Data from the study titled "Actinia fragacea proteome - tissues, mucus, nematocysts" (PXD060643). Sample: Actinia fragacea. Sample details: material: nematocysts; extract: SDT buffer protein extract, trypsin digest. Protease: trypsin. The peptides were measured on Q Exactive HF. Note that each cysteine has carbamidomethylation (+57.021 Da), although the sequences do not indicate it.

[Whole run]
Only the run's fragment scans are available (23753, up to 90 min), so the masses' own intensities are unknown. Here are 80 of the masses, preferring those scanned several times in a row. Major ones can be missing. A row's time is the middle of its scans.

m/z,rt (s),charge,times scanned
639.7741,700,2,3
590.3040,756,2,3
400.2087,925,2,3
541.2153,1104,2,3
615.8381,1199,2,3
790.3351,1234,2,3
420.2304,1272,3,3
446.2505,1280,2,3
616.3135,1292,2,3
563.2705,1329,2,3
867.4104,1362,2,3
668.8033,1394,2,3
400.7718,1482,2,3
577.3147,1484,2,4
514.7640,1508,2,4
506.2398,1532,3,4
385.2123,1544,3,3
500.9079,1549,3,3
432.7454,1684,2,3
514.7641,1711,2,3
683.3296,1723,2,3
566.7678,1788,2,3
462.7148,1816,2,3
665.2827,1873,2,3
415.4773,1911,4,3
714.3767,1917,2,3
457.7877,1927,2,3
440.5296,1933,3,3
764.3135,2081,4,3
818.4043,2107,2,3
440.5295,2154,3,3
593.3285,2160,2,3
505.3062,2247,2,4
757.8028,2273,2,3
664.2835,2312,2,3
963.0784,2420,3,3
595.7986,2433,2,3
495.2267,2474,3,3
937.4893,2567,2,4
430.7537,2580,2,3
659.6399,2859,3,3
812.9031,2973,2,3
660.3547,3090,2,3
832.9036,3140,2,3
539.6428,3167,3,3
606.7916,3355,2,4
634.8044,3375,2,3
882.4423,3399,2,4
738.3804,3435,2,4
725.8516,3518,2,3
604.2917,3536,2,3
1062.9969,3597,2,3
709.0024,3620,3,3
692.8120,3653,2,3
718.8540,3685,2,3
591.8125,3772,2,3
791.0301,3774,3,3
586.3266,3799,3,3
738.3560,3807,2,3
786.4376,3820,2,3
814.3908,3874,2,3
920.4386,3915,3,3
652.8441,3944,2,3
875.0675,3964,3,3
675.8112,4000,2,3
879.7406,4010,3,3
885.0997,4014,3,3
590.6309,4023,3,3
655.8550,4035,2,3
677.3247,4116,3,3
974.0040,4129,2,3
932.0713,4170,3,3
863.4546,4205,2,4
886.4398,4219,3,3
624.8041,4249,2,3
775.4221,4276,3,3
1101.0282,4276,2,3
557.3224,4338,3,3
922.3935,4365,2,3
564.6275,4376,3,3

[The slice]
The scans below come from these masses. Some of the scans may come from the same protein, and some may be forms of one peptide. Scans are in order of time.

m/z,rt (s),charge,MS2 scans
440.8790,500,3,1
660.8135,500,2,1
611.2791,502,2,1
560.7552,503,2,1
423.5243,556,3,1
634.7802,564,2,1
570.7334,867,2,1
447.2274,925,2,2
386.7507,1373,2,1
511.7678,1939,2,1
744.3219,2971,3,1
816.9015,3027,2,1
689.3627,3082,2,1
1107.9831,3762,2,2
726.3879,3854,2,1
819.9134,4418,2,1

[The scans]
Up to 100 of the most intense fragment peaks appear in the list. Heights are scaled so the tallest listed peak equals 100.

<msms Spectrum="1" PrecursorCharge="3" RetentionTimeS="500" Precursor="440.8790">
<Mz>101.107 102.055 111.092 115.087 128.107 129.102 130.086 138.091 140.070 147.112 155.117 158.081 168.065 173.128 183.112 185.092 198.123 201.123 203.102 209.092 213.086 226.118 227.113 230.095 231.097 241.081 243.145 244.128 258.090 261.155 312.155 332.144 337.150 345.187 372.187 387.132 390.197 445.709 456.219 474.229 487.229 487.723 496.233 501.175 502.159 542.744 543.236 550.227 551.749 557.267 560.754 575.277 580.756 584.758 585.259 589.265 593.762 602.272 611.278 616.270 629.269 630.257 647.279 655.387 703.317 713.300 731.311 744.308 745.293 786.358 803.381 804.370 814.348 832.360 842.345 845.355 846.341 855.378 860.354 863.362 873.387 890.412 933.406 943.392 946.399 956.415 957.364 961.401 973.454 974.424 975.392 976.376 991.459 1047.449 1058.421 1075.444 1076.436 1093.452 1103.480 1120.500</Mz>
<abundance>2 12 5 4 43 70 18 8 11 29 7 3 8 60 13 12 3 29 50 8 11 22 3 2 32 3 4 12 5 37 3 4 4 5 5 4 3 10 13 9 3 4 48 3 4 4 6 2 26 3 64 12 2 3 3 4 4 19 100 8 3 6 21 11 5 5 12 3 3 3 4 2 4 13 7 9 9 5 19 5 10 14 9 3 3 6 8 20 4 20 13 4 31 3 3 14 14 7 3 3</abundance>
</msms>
Possible peptides:
1. VTETSRPCENK: high, 99%
Fragment matches: 611.278 y10²⁺, 129.102 y1-H2O, 560.754 y9²⁺, 173.128 a2, 203.102 int(TE-CO), 496.233 y8²⁺, 261.155 y2, 231.097 int(TE), 991.459 y8, 147.112 y1, 201.123 b2, 551.749 y9-H2O²⁺, 647.279 y5, 974.424 y8-NH3, 602.272 y10-H2O²⁺, 130.086 y1-NH3, 890.412 y7, 183.112 b2-H2O, 102.055 Imm-E, 244.128 y2-NH3, 213.086 int(TE-H2O), 873.387 y7-NH3, 445.709 y7²⁺, 474.229 int(ETSR), 630.257 y5-NH3, 543.236 int(RPCE), 345.187 int(TSR), 258.090 int(PC), 372.187 y3-H2O, 387.132 int(PCE), 487.723 y8-NH3²⁺, 243.145 y2-H2O, 332.144 int(TET), 803.381 y6, 973.454 y8-H2O, 312.155 b3-H2O, 501.175 int(PCEN), 786.358 y6-NH3, 1103.480 y9-NH3, 1120.500 y9, 390.197 y3, 629.269 y5-H2O, 487.229 y8-H2O²⁺, 230.095 int(PC-CO), 550.227 y4, 101.107 Imm-K

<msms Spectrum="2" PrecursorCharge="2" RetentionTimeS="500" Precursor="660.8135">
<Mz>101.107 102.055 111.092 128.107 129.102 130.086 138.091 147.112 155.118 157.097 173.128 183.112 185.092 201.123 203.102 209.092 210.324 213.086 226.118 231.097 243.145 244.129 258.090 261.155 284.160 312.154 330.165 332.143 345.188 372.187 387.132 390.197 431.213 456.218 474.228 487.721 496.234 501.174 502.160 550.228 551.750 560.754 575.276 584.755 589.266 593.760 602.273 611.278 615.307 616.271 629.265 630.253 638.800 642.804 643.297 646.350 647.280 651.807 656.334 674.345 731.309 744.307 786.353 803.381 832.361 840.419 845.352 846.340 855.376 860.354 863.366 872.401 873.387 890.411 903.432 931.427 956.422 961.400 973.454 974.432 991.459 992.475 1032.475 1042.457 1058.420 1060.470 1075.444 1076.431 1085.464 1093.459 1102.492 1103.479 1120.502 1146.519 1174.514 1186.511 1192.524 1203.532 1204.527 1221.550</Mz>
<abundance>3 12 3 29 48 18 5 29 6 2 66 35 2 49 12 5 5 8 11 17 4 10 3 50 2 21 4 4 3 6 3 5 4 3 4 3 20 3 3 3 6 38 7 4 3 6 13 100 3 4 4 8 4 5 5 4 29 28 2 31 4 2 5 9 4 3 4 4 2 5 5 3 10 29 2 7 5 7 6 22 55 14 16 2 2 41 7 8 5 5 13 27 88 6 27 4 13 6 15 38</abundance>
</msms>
Same neutral mass as scan 1, in a different charge state and at about the same time. Recurring here: that scan's y5, y6, y7, y8, y8²⁺, y9, y9²⁺ and y10²⁺.
Possible peptides:
1. VTETSRPCENK: high, 99%
Fragment matches: 611.278 y10²⁺, 1120.502 y9, 173.128 a2, 991.459 y8, 261.155 y2, 201.123 b2, 129.102 y1-H2O, 1060.470 b9, 560.754 y9²⁺, 1221.550 y10, 183.112 b2-H2O, 674.345 b6, 890.411 y7, 647.280 y5, 147.112 y1, 651.807 prec-H2O²⁺, 1174.514 b10, 1103.479 y9-NH3, 974.432 y8-NH3, 312.154 b3-H2O, 496.234 y8²⁺, 130.086 y1-NH3, 231.097 int(TE), 1032.475 a9, 1204.527 y10-NH3, 1102.492 y9-H2O, 602.273 y10-H2O²⁺, 203.102 int(TE-CO), 102.055 Imm-E, 873.387 y7-NH3, 244.129 y2-NH3, 803.381 y6, 213.086 int(TE-H2O), 630.253 y5-NH3, 931.427 b8, 372.187 y3-H2O, 1203.532 y10-H2O, 1146.519 a10, 551.750 y9-H2O²⁺, 973.454 y8-H2O, 390.197 y3, 786.353 y6-NH3, 629.265 y5-H2O, 243.145 y2-H2O, 332.143 int(TET), 330.165 b3, 431.213 b4, 646.350 a6, 474.228 int(ETSR), 387.132 int(PCE), 550.228 y4, 258.090 int(PC), 872.401 y7-H2O, 487.721 y8-NH3²⁺, 501.174 int(PCEN), 101.107 Imm-K, 345.188 int(TSR), 1042.457 b9-H2O, 903.432 a8, 656.334 b6-H2O

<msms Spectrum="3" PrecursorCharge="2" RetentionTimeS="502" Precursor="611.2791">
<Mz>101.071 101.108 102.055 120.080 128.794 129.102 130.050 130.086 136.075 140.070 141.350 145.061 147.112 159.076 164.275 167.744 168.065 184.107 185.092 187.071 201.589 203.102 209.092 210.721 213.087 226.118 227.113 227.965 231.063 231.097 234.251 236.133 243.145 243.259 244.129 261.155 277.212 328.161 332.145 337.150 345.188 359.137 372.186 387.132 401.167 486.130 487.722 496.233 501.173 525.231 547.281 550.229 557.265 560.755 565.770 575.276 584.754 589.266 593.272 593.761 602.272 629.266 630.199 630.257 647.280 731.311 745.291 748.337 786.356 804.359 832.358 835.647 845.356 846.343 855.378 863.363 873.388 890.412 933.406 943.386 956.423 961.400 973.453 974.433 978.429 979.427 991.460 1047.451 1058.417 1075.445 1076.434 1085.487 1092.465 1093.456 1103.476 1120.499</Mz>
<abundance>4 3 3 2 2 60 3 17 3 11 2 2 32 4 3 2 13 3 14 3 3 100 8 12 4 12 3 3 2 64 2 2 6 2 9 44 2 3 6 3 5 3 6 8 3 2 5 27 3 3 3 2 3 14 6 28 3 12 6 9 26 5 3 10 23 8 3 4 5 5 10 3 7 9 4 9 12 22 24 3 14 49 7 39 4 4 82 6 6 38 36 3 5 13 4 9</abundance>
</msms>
Relative to scan 2, the neutral mass is about 99.07 Da lighter. Shared peaks include that scan's y2, y4, y5, y7, y8, y8²⁺, y9 and y9²⁺. Shifted by that mass: that scan's b3 to 231.097 (b2 here), b4 to 332.145 (b3 here), b6 to 575.276 (b5 here), b8 to 832.358 (b7 here), b9 to 961.400 (b8 here).
Possible peptides:
1. TETSRPCENK: high, 99%
Fragment matches: 203.102 a2, 991.460 y8, 231.097 b2, 129.102 y1-H2O, 961.400 b8, 261.155 y2, 974.433 y8-NH3, 1075.445 b9, 147.112 y1, 575.276 b5, 496.233 y8²⁺, 602.272 prec-H2O²⁺, 933.406 a8, 647.280 y5, 890.412 y7, 130.086 y1-NH3, 560.755 y9²⁺, 873.388 y7-NH3, 630.257 y5-NH3, 832.358 b7, 1120.499 y9, 244.129 y2-NH3, 387.132 int(PCE), 973.453 y8-H2O, 1058.417 b9-NH3, 372.186 y3-H2O, 332.145 b3, 1047.451 a9, 243.145 y2-H2O, 804.359 a7, 629.266 y5-H2O, 786.356 y6-NH3, 345.188 int(TSR), 487.722 y8-NH3²⁺, 1103.476 y9-NH3, 213.087 b2-H2O, 501.173 int(PCEN), 557.265 b5-H2O, 101.108 Imm-K, 943.386 b8-H2O, 547.281 a5, 102.055 Imm-E, 401.167 b4-H2O, 550.229 y4

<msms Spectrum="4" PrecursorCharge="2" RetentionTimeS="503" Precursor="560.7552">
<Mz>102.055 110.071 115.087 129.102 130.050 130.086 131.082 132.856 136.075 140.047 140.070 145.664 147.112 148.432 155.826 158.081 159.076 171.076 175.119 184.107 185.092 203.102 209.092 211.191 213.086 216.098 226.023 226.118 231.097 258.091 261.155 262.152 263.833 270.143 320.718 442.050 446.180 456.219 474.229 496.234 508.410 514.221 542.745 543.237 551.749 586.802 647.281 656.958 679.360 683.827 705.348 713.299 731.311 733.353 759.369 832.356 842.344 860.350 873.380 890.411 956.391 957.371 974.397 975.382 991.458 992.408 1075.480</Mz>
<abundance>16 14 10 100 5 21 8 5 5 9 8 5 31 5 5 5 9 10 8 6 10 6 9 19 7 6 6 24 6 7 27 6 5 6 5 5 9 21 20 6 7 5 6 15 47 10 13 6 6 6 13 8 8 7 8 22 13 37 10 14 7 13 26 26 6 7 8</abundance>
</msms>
Relative to scan 3, the neutral mass is about 101.05 Da lighter. The peaks in common include that scan's y1, y2, y5, y7, y8 and y8²⁺. Shifted by that mass: that scan's b3 to 231.097 (b2 here), b5 to 474.229 (b4 here), b7 to 731.311 (b6 here), b8 to 860.350 (b7 here), b9 to 974.397 (b8 here).
Possible peptides:
1. ETSRPCENK: high, 99%
Fragment matches: 129.102 y1-H2O, 551.749 prec-H2O²⁺, 860.350 b7, 147.112 y1, 261.155 y2, 974.397 b8, 832.356 a7, 456.219 b4-H2O, 130.086 y1-NH3, 474.229 b4, 102.055 a1, 543.237 int(RPCE), 890.411 y7, 957.371 b8-NH3, 842.344 b7-H2O, 647.281 y5, 873.380 y7-NH3, 731.311 b6, 713.299 b6-H2O, 258.091 int(PC), 956.391 b8-H2O, 213.086 b2-H2O, 496.234 y8²⁺, 203.102 a2, 991.458 y8, 231.097 b2

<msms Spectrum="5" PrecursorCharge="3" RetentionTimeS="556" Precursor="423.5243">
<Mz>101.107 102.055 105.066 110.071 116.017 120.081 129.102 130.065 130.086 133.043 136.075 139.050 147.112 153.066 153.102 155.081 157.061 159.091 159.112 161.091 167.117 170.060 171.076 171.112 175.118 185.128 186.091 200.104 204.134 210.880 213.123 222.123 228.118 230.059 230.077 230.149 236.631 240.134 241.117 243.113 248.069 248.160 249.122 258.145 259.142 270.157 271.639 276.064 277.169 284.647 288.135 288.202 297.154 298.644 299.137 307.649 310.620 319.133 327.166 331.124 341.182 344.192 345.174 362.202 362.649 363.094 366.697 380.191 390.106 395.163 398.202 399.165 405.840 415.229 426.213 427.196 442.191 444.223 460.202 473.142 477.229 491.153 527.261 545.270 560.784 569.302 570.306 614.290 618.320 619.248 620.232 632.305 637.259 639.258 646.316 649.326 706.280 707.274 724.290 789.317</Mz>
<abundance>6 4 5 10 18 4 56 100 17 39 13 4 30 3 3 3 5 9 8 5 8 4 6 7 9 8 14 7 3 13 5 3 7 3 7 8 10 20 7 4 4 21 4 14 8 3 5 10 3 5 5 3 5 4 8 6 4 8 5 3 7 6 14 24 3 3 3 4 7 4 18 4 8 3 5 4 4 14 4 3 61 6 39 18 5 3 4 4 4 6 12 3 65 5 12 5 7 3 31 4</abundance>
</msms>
Possible peptides:
1. KEWTSCDNTK: high, 99%
Fragment matches: 637.259 y5, 477.229 y4, 129.102 y1-H2O, 133.043 Imm-C(cam), 527.261 b4-H2O, 724.290 y6, 147.112 y1, 362.202 y3, 248.160 y2, 240.134 b2-H2O, 545.270 b4, 130.086 y1-NH3, 444.223 b3, 345.174 y3-NH3, 258.145 b2, 620.232 y5-NH3, 276.064 int(CD), 159.091 Imm-W, 319.133 y5²⁺, 230.149 a2, 390.106 int(CDN), 241.117 b2-NH3, 230.077 int(DN), 706.280 y6-H2O, 344.192 y3-H2O, 307.649 b5-H2O²⁺, 619.248 y5-H2O, 491.153 int(CDNT), 101.107 a1, 426.213 b3-H2O, 288.135 int(WT), 248.069 int(SC), 460.202 y4-NH3, 427.196 b3-NH3, 614.290 b5-H2O, 102.055 Imm-E, 310.620 y5-NH3²⁺, 230.059 int(SC-H2O), 363.094 int(SCD), 362.649 y6²⁺, 331.124 int(DNT), 632.305 b5

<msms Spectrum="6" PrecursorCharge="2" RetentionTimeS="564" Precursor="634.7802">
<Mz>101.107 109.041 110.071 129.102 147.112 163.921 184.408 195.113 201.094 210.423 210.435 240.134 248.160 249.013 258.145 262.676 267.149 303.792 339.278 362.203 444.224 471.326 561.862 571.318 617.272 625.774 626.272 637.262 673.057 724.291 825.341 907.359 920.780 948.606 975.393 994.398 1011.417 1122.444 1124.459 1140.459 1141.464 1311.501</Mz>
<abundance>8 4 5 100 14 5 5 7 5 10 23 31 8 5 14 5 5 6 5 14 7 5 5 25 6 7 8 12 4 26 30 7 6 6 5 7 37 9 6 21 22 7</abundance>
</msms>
The same neutral mass as scan 5, in a different charge state and at about the same time. Recurring here: scan 5's b2, b3, y1, y2, y3, y5 and y6.
Possible peptides:
1. KEWTSCDNTK: high, 99%
Fragment matches: 129.102 y1-H2O, 1011.417 y8, 240.134 b2-H2O, 825.341 y7, 724.291 y6, 1141.464 y9 isotope, 1140.459 y9, 147.112 y1, 362.203 y3, 258.145 b2, 637.262 y5, 1122.444 b9, 248.160 y2, 626.272 prec-NH3²⁺, 101.107 a1, 994.398 y8-NH3, 444.224 b3, 625.774 prec-H2O²⁺, 907.359 b7

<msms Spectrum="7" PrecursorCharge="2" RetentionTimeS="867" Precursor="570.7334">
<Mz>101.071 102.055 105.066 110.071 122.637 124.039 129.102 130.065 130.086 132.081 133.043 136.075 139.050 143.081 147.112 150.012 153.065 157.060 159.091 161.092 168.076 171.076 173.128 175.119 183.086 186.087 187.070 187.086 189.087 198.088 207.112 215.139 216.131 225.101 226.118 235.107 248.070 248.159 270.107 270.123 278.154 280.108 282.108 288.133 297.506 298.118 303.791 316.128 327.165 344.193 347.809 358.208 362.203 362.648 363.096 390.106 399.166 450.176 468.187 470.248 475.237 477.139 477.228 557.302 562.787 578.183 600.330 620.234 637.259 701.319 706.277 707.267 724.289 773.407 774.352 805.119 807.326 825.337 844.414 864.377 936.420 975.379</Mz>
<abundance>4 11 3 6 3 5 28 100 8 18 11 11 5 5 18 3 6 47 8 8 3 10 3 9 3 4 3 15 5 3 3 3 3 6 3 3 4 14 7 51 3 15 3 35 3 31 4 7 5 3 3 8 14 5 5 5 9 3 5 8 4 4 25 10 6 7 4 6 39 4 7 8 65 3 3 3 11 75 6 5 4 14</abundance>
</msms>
Against scan 6, the neutral mass is about 128.09 Da lighter. Recurring here: that scan's y1, y2, y3, y5, y6 and y7. Shifted by that mass: that scan's b3 to 316.128 (b2 here).
Possible peptides:
1. EWTSCDNTK: high, 99%
Fragment matches: 825.337 y7, 724.289 y6, 637.259 y5, 288.133 a2, 298.118 b2-H2O, 129.102 y1-H2O, 477.228 y4, 147.112 y1, 362.203 y3, 248.159 y2, 133.043 Imm-C(cam), 807.326 y7-H2O, 102.055 a1, 171.076 int(TS-H2O), 399.166 b3-H2O, 130.086 y1-NH3, 161.092 int(TS-CO), 707.267 y6-NH3, 159.091 Imm-W, 706.277 y6-H2O, 316.128 b2, 620.234 y5-NH3, 189.087 int(TS), 390.106 int(CDN), 362.648 y6²⁺, 363.096 int(SCD), 248.070 int(SC), 477.139 int(SCDN), 344.193 y3-H2O

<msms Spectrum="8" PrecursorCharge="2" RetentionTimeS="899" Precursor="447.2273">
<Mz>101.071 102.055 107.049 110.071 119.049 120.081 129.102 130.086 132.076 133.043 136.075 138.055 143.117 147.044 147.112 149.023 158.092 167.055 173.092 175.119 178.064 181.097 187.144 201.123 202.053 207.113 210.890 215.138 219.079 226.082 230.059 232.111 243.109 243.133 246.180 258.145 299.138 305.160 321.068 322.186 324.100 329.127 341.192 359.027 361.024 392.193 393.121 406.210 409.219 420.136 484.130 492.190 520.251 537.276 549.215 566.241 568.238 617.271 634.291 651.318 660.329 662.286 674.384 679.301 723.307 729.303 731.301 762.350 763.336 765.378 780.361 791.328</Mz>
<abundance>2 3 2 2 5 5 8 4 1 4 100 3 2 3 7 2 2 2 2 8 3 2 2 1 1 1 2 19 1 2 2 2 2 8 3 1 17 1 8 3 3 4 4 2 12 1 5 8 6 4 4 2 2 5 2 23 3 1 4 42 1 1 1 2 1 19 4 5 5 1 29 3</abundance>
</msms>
Possible peptides:
1. IENQSFR: high, 99%
Fragment matches: 651.318 y5, 780.361 y6, 215.138 a2, 243.133 b2, 175.119 y1, 409.219 y3, 537.276 y4, 763.336 y6-NH3, 120.081 Imm-F, 762.350 y6-H2O, 634.291 y5-NH3, 102.055 Imm-E, 322.186 y2, 520.251 y4-NH3, 101.071 Imm-Q, 158.092 y1-NH3, 392.193 y3-NH3, 305.160 y2-NH3

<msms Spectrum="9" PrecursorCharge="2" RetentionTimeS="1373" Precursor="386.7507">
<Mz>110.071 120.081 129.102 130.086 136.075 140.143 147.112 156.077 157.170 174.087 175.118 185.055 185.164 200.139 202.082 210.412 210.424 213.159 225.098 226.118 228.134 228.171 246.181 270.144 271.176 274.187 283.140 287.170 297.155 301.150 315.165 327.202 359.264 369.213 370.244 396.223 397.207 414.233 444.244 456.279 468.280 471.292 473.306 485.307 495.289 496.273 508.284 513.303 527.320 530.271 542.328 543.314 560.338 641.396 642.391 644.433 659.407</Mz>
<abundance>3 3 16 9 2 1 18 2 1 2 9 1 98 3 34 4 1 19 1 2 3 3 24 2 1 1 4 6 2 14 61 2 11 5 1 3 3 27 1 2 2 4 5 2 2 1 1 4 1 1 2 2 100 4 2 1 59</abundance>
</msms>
Possible peptides:
1. IVSNLVK: fairly high, 95%
Fragment matches: 560.338 y5, 185.164 a2, 315.165 int(SNL), 659.407 y6, 202.082 int(SN), 414.233 b4, 246.181 y2, 213.159 b2, 147.112 y1, 129.102 y1-H2O, 301.150 int(VSN), 359.264 y3, 130.086 y1-NH3, 473.306 y4, 641.396 y6-H2O, 283.140 int(VSN-H2O), 396.223 b4-H2O, 200.139 int(NL-CO), 228.134 int(NL), 228.171 y2-H2O, 397.207 b4-NH3, 543.314 y5-NH3, 297.155 int(SNL-H2O), 327.202 int(NLV), 174.087 int(SN-CO), 456.279 y4-NH3, 542.328 y5-H2O, 527.320 b5

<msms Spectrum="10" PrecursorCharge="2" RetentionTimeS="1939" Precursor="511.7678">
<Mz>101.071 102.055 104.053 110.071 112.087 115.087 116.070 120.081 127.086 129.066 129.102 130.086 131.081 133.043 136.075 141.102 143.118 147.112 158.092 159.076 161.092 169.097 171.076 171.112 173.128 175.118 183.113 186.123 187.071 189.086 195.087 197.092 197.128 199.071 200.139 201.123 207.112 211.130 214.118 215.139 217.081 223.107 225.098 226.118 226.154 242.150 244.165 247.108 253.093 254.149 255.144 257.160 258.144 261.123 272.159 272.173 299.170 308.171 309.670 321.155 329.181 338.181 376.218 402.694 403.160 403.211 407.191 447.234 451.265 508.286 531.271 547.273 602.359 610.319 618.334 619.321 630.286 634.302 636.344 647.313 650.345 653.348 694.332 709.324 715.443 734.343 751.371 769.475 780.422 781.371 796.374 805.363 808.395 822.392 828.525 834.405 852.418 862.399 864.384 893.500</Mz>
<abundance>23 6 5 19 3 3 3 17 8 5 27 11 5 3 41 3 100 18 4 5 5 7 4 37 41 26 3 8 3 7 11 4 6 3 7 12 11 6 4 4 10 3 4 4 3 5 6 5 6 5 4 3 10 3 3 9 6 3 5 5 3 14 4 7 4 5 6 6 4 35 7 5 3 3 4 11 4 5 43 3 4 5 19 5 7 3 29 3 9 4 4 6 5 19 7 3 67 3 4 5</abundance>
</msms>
Possible peptides:
1. GITDQGLYR: high, 99%
Fragment matches: 143.118 a2, 852.418 y7, 636.344 y5, 136.075 Imm-Y, 171.112 b2, 508.286 y4, 751.371 y6, 175.118 y1, 101.071 Imm-Q, 338.181 y2, 619.321 y5-NH3, 217.081 int(TD), 189.086 int(TD-CO), 197.128 int(IT-H2O), 299.170 int(QGL), 244.165 a3, 321.155 y2-NH3, 254.149 b3-H2O, 451.265 y3, 158.092 y1-NH3, 215.139 int(IT), 272.159 b3, 199.071 int(TD-H2O), 834.405 y7-H2O, 734.343 y6-NH3, 112.087 Imm-R-NH3

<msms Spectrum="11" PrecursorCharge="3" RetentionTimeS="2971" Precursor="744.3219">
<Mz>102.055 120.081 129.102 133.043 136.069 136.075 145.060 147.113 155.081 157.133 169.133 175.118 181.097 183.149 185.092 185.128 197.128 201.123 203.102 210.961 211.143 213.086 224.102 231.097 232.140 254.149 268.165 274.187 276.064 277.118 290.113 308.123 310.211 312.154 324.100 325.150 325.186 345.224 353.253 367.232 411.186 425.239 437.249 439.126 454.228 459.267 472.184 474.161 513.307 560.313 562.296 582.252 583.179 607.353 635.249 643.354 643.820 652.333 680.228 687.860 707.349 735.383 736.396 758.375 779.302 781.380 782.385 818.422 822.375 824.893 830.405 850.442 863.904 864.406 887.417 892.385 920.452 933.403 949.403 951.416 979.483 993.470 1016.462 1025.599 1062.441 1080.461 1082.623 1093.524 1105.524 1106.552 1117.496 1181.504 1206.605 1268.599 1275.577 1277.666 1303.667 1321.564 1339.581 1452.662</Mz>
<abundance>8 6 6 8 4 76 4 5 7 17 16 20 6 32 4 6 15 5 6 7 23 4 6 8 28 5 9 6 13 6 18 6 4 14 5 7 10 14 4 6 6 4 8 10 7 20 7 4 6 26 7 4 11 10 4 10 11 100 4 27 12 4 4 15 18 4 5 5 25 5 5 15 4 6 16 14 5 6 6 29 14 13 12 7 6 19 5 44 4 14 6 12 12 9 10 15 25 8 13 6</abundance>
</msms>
Possible peptides:
1. GSYCDPVLGTTEEDM[+15.9949]TNLGR: high, 99%
Fragment matches: 136.075 Imm-Y, 951.416 y8, 232.140 y2, 560.313 y5, 822.375 y7, 175.118 y1, 459.267 y4, 1080.461 y9, 779.302 b7, 290.113 b3-H2O, 887.417 y8-CH4SO, 758.375 y7-CH4SO, 892.385 b8, 312.154 int(DPV), 345.224 y3, 1339.581 y12, 707.349 y6, 1181.504 y10, 1016.462 y9-CH4SO, 583.179 b5, 439.126 int(YCD), 1275.577 y12-CH4SO, 643.354 y6-CH4SO, 102.055 Imm-E, 1321.564 y12-H2O, 133.043 Imm-C(cam), 472.184 int(CDPV), 308.123 b3, 1062.441 y9-H2O, 1452.662 y13, 367.232 int(PVLG), 933.403 y8-H2O, 949.403 b9, 824.893 y15²⁺, 145.060 b2, 425.239 int(DPVL), 310.211 int(PVL), 680.228 b6, 582.252 y10-H2O²⁺
Probably co-isolated: AIPLNENEGLYVR, 2+, precursor 744.40. Ions: 185.128 b2, 274.187 y2, 437.249 y3, 607.353 y5, 736.396 y6, 850.442 y7, 979.483 y8, 1093.524 y9, 1206.605 y10, 1303.667 y11

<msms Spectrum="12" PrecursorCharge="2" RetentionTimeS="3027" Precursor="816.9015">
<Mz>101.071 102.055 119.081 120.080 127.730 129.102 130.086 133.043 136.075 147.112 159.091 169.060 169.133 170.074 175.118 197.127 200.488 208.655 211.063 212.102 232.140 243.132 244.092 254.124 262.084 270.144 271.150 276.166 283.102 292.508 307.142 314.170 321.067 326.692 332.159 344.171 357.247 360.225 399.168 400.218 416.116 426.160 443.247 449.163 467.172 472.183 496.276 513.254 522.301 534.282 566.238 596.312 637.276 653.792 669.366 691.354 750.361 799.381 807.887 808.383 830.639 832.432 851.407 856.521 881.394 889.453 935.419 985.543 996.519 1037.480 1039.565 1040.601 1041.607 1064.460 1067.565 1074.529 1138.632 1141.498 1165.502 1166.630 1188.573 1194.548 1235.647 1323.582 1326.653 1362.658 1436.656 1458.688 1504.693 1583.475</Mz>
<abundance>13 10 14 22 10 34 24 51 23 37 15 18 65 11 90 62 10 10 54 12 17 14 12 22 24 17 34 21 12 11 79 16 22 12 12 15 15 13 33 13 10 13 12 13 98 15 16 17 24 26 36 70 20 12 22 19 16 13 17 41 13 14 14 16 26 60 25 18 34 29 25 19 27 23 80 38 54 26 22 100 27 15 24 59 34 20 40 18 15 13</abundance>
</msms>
Possible peptides:
1. PVLGTTEEDMTNLGR: high, 99%
Fragment matches: 175.118 y1, 169.133 a2, 197.127 b2, 1323.582 y12, 808.383 prec-NH3²⁺, 1436.656 y13, 935.419 y8, 1064.460 y9, 1165.502 y10, 691.354 y6, 1458.688 b14, 807.887 prec-H2O²⁺, 232.140 y2, 102.055 Imm-E

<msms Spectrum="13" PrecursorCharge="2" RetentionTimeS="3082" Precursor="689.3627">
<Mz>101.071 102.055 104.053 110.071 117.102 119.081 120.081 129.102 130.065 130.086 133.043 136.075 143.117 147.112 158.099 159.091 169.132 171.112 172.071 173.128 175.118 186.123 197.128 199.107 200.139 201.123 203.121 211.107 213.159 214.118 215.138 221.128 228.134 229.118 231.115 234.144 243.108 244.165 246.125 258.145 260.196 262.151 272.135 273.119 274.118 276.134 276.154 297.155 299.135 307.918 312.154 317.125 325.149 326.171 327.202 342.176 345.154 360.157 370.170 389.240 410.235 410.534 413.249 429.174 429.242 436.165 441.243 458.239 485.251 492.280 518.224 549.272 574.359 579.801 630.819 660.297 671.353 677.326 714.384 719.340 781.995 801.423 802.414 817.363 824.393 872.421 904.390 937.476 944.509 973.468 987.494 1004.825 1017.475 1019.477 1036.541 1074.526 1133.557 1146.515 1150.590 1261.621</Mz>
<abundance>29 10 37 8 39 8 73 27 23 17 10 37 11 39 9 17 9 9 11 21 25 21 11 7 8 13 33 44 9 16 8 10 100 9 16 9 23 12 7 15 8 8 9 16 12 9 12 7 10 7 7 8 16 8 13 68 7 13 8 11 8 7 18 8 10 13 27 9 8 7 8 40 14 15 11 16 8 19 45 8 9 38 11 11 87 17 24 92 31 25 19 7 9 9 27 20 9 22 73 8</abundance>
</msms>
Possible peptides:
1. VQNVIFQCIEK: high, 99%
Fragment matches: 228.134 b2, 937.476 y7, 824.393 y6, 1150.590 y9, 120.081 Imm-F, 342.176 b3, 211.107 b2-NH3, 549.272 y4, 147.112 y1, 101.071 Imm-Q, 1036.541 y8, 129.102 y1-H2O, 441.243 b4, 243.108 int(QN), 186.123 int(NV-CO), 677.326 y5, 413.249 a4, 130.086 y1-NH3, 325.149 b3-NH3, 660.297 y5-NH3, 214.118 int(NV), 258.145 y2-H2O, 327.202 int(NVI), 436.165 int(FQC), 276.154 y2, 389.240 y3, 630.819 y10-H2O²⁺, 133.043 Imm-C(cam), 102.055 Imm-E, 1133.557 y9-NH3, 276.134 int(FQ), 213.159 int(VI), 1261.621 y10-NH3, 200.139 a2

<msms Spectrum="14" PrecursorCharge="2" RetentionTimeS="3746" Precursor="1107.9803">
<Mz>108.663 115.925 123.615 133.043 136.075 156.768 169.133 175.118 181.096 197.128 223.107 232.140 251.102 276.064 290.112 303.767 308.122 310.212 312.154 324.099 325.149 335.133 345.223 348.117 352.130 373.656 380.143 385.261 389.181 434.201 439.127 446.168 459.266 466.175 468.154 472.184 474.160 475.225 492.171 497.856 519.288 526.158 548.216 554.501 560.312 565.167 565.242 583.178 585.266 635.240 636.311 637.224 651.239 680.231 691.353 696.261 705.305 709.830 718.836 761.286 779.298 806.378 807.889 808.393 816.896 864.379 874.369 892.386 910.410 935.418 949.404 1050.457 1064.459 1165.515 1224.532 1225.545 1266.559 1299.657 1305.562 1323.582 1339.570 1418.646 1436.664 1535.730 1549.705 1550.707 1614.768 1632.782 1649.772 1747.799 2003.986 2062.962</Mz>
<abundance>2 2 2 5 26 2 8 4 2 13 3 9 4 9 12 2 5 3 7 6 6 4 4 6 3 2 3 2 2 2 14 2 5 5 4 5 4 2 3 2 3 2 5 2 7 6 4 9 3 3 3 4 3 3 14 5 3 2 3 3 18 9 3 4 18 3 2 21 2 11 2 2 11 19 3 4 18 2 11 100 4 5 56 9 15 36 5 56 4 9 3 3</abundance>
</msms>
Against scan 11, this peptide measures about 16.00 Da lighter. The peaks in common include scan 11's b7, b8, b9, y1, y2, y3, y4 and y5. Shifted by that mass: scan 11's y6 to 691.353, y7 to 806.378, y8 to 935.418, y9 to 1064.459, y10 to 1165.515.
Possible peptides:
1. GSYCDPVLGTTEEDMTNLGR: fairly high, 90%
Fragment matches: 1323.582 y12, 1632.782 y15, 1436.664 y13, 136.075 Imm-Y, 892.386 b8, 1165.515 y10, 779.298 b7, 816.896 y15²⁺, 1266.559 y11, 691.353 y6, 439.127 int(YCD), 197.128 int(PV), 290.112 b3-H2O, 1064.459 y9, 1305.562 y12-H2O, 935.418 y8, 1747.799 y16, 583.178 b5, 276.064 int(CD), 806.378 y7, 232.140 y2, 1535.730 y14, 169.133 int(PV-CO), 312.154 int(DPV), 560.312 y5, 565.167 b5-H2O, 324.099 int(YC), 459.266 y4, 308.122 b3, 1418.646 y13-H2O, 1614.768 y15-H2O, 133.043 Imm-C(cam), 472.184 int(CDPV), 175.118 y1, 251.102 int(SY), 468.154 b4, 345.223 y3, 808.393 y15-H2O²⁺ isotope, 223.107 int(SY-CO), 807.889 y15-H2O²⁺, 680.231 b6, 761.286 b7-H2O, 718.836 y13²⁺, 310.212 int(PVL), 874.369 b8-H2O, 949.404 b9, 709.830 y13-H2O²⁺, 1050.457 b10, 526.158 int(SYCD)

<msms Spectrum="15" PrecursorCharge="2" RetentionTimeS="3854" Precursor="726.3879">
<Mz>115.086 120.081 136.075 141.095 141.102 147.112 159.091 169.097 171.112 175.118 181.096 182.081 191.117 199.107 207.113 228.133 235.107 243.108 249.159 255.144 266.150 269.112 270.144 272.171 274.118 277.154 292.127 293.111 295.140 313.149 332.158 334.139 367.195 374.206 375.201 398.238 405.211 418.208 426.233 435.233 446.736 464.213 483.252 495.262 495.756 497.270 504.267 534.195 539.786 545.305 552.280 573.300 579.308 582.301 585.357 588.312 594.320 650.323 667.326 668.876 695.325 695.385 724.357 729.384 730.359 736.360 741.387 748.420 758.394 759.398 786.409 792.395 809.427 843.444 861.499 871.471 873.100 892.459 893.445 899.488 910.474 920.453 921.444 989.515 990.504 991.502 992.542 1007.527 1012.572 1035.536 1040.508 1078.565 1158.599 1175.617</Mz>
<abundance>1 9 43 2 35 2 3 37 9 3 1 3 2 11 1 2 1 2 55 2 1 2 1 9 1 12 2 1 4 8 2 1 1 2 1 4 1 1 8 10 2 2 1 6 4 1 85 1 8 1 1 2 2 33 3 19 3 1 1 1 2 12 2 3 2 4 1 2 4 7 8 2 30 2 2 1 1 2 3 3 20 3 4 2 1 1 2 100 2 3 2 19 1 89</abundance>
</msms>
Possible peptides:
1. YIPAPTNIFYPR: high, 99%
Fragment matches: 1007.527 y8, 1175.617 y10, 504.267 y8²⁺, 249.159 a2, 136.075 Imm-Y, 169.097 int(PA), 141.102 int(PA-CO), 582.301 y4, 809.427 y6, 910.474 y7, 588.312 y10²⁺, 1078.565 y9, 277.154 b2, 695.385 y5, 199.107 int(PT), 435.233 y3, 272.171 y2, 171.112 int(PT-CO), 120.081 Imm-F, 426.233 int(PTNI), 539.786 y9²⁺, 313.149 int(PTN), 495.262 y8-H2O²⁺, 295.140 int(PTN-H2O), 495.756 y8-NH3²⁺, 736.360 int(PTNIFY), 175.118 y1, 893.445 y7-NH3, 594.320 int(PAPTNI), 573.300 int(PTNIF), 792.395 y6-NH3, 446.736 y7-H2O²⁺, 989.515 y8-H2O, 255.144 y2-NH3, 374.206 b3, 892.459 y7-H2O, 228.133 int(NI), 579.308 y10-H2O²⁺, 367.195 int(PAPT), 418.208 y3-NH3, 991.502 y8-NH3 isotope, 1158.599 y10-NH3, 990.504 y8-NH3, 181.096 int(PT-H2O), 270.144 int(APT), 266.150 int(PAP), 375.201 int(NIF)

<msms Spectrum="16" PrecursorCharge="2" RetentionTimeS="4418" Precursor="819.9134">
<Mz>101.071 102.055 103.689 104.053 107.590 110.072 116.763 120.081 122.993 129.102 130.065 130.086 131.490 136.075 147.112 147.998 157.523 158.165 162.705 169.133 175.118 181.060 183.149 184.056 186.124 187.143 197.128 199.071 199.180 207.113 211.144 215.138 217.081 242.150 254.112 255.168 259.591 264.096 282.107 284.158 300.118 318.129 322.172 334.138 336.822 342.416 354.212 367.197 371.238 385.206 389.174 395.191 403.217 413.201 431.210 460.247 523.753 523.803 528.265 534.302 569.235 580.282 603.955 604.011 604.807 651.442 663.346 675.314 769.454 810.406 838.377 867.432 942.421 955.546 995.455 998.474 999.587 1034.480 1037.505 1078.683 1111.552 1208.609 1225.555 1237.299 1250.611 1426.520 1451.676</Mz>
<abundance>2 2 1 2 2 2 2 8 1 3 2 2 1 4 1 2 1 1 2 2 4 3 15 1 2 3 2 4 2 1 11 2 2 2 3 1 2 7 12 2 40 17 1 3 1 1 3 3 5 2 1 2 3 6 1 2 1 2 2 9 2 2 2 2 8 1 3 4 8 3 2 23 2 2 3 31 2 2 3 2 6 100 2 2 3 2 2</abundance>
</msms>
Possible peptides:
1. ESTLPIMGFEYPVR: high, 99%
Fragment matches: 1208.609 y10, 300.118 b3-H2O, 998.474 y8, 867.432 y7, 318.129 b3, 183.149 int(LP-CO), 211.144 int(LP), 534.302 y4, 120.081 Imm-F, 604.807 y10²⁺, 1111.552 y9, 413.201 b4-H2O, 371.238 y3, 175.118 y1, 136.075 Imm-Y, 675.314 int(PIMGFE), 199.071 b2-H2O, 810.406 y6, 663.346 y5, 354.212 y3-NH3, 187.143 int(TL-CO), 334.138 int(GFE), 403.217 a4, 102.055 a1, 215.138 int(TL), 104.053 Imm-M, 169.133 int(PV-CO), 217.081 b2, 528.265 b5, 197.128 int(PV), 431.210 b4

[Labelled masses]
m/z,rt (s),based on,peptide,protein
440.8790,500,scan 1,VTETSRPCENK,Hornerin-like (A0A6P8J2T0)
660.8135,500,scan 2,VTETSRPCENK,Hornerin-like (A0A6P8J2T0)
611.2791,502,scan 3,TETSRPCENK,Hornerin-like (A0A6P8J2T0)
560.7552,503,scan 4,ETSRPCENK,Hornerin-like (A0A6P8J2T0)
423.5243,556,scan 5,KEWTSCDNTK,Hornerin-like (A0A6P8J2T0)
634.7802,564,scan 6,KEWTSCDNTK,Hornerin-like (A0A6P8J2T0)
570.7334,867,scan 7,EWTSCDNTK,Hornerin-like (A0A6P8J2T0)
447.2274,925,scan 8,IENQSFR,Polyamine oxidase 1-like (A0A6P8J550)
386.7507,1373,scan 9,IVSNLVK,Polyamine oxidase 1-like (A0A6P8J550)
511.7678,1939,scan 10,GITDQGLYR,Rho GTPase-activating protein 26-like (A0A6P8HXH7)
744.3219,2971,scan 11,GSYCDPVLGTTEEDM[+15.9949]TNLGR,Polyamine oxidase 1-like (A0A6P8J550)
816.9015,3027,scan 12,PVLGTTEEDMTNLGR,Polyamine oxidase 1-like (A0A6P8J550)
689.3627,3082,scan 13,VQNVIFQCIEK,Rho GTPase-activating protein 26-like (A0A6P8HXH7)
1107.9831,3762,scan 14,GSYCDPVLGTTEEDMTNLGR,Polyamine oxidase 1-like (A0A6P8J550)
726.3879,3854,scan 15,YIPAPTNIFYPR,Polyamine oxidase 1-like (A0A6P8J550)
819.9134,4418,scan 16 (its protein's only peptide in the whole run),ESTLPIMGFEYPVR,LOW QUALITY PROTEIN: WD repeat and FYVE domain-containing protein 2-like (A0A6P8J6Y1) (rests on one peptide)

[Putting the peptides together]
- Scans 1, 2, 3, 4, 5, 6 and 7: 5 peptides of Hornerin-like (LOC116306447, A0A6P8J2T0, Actinia tenebrosa). These scans cover residues 141-150 and 175-185 of its 464 residues.
- Scans 8, 9, 11, 12, 14 and 15: 5 peptides of Polyamine oxidase 1-like (LOC116306661, A0A6P8J550, Actinia tenebrosa). These scans cover residues 141-147, 164-175, 184-203 and 235-241 of its 247 residues.
- Scans 10 and 13: 2 peptides of Rho GTPase-activating protein 26-like (LOC116296252, A0A6P8HXH7, Actinia tenebrosa). These scans cover residues 415-423 and 431-441 of its 841 residues.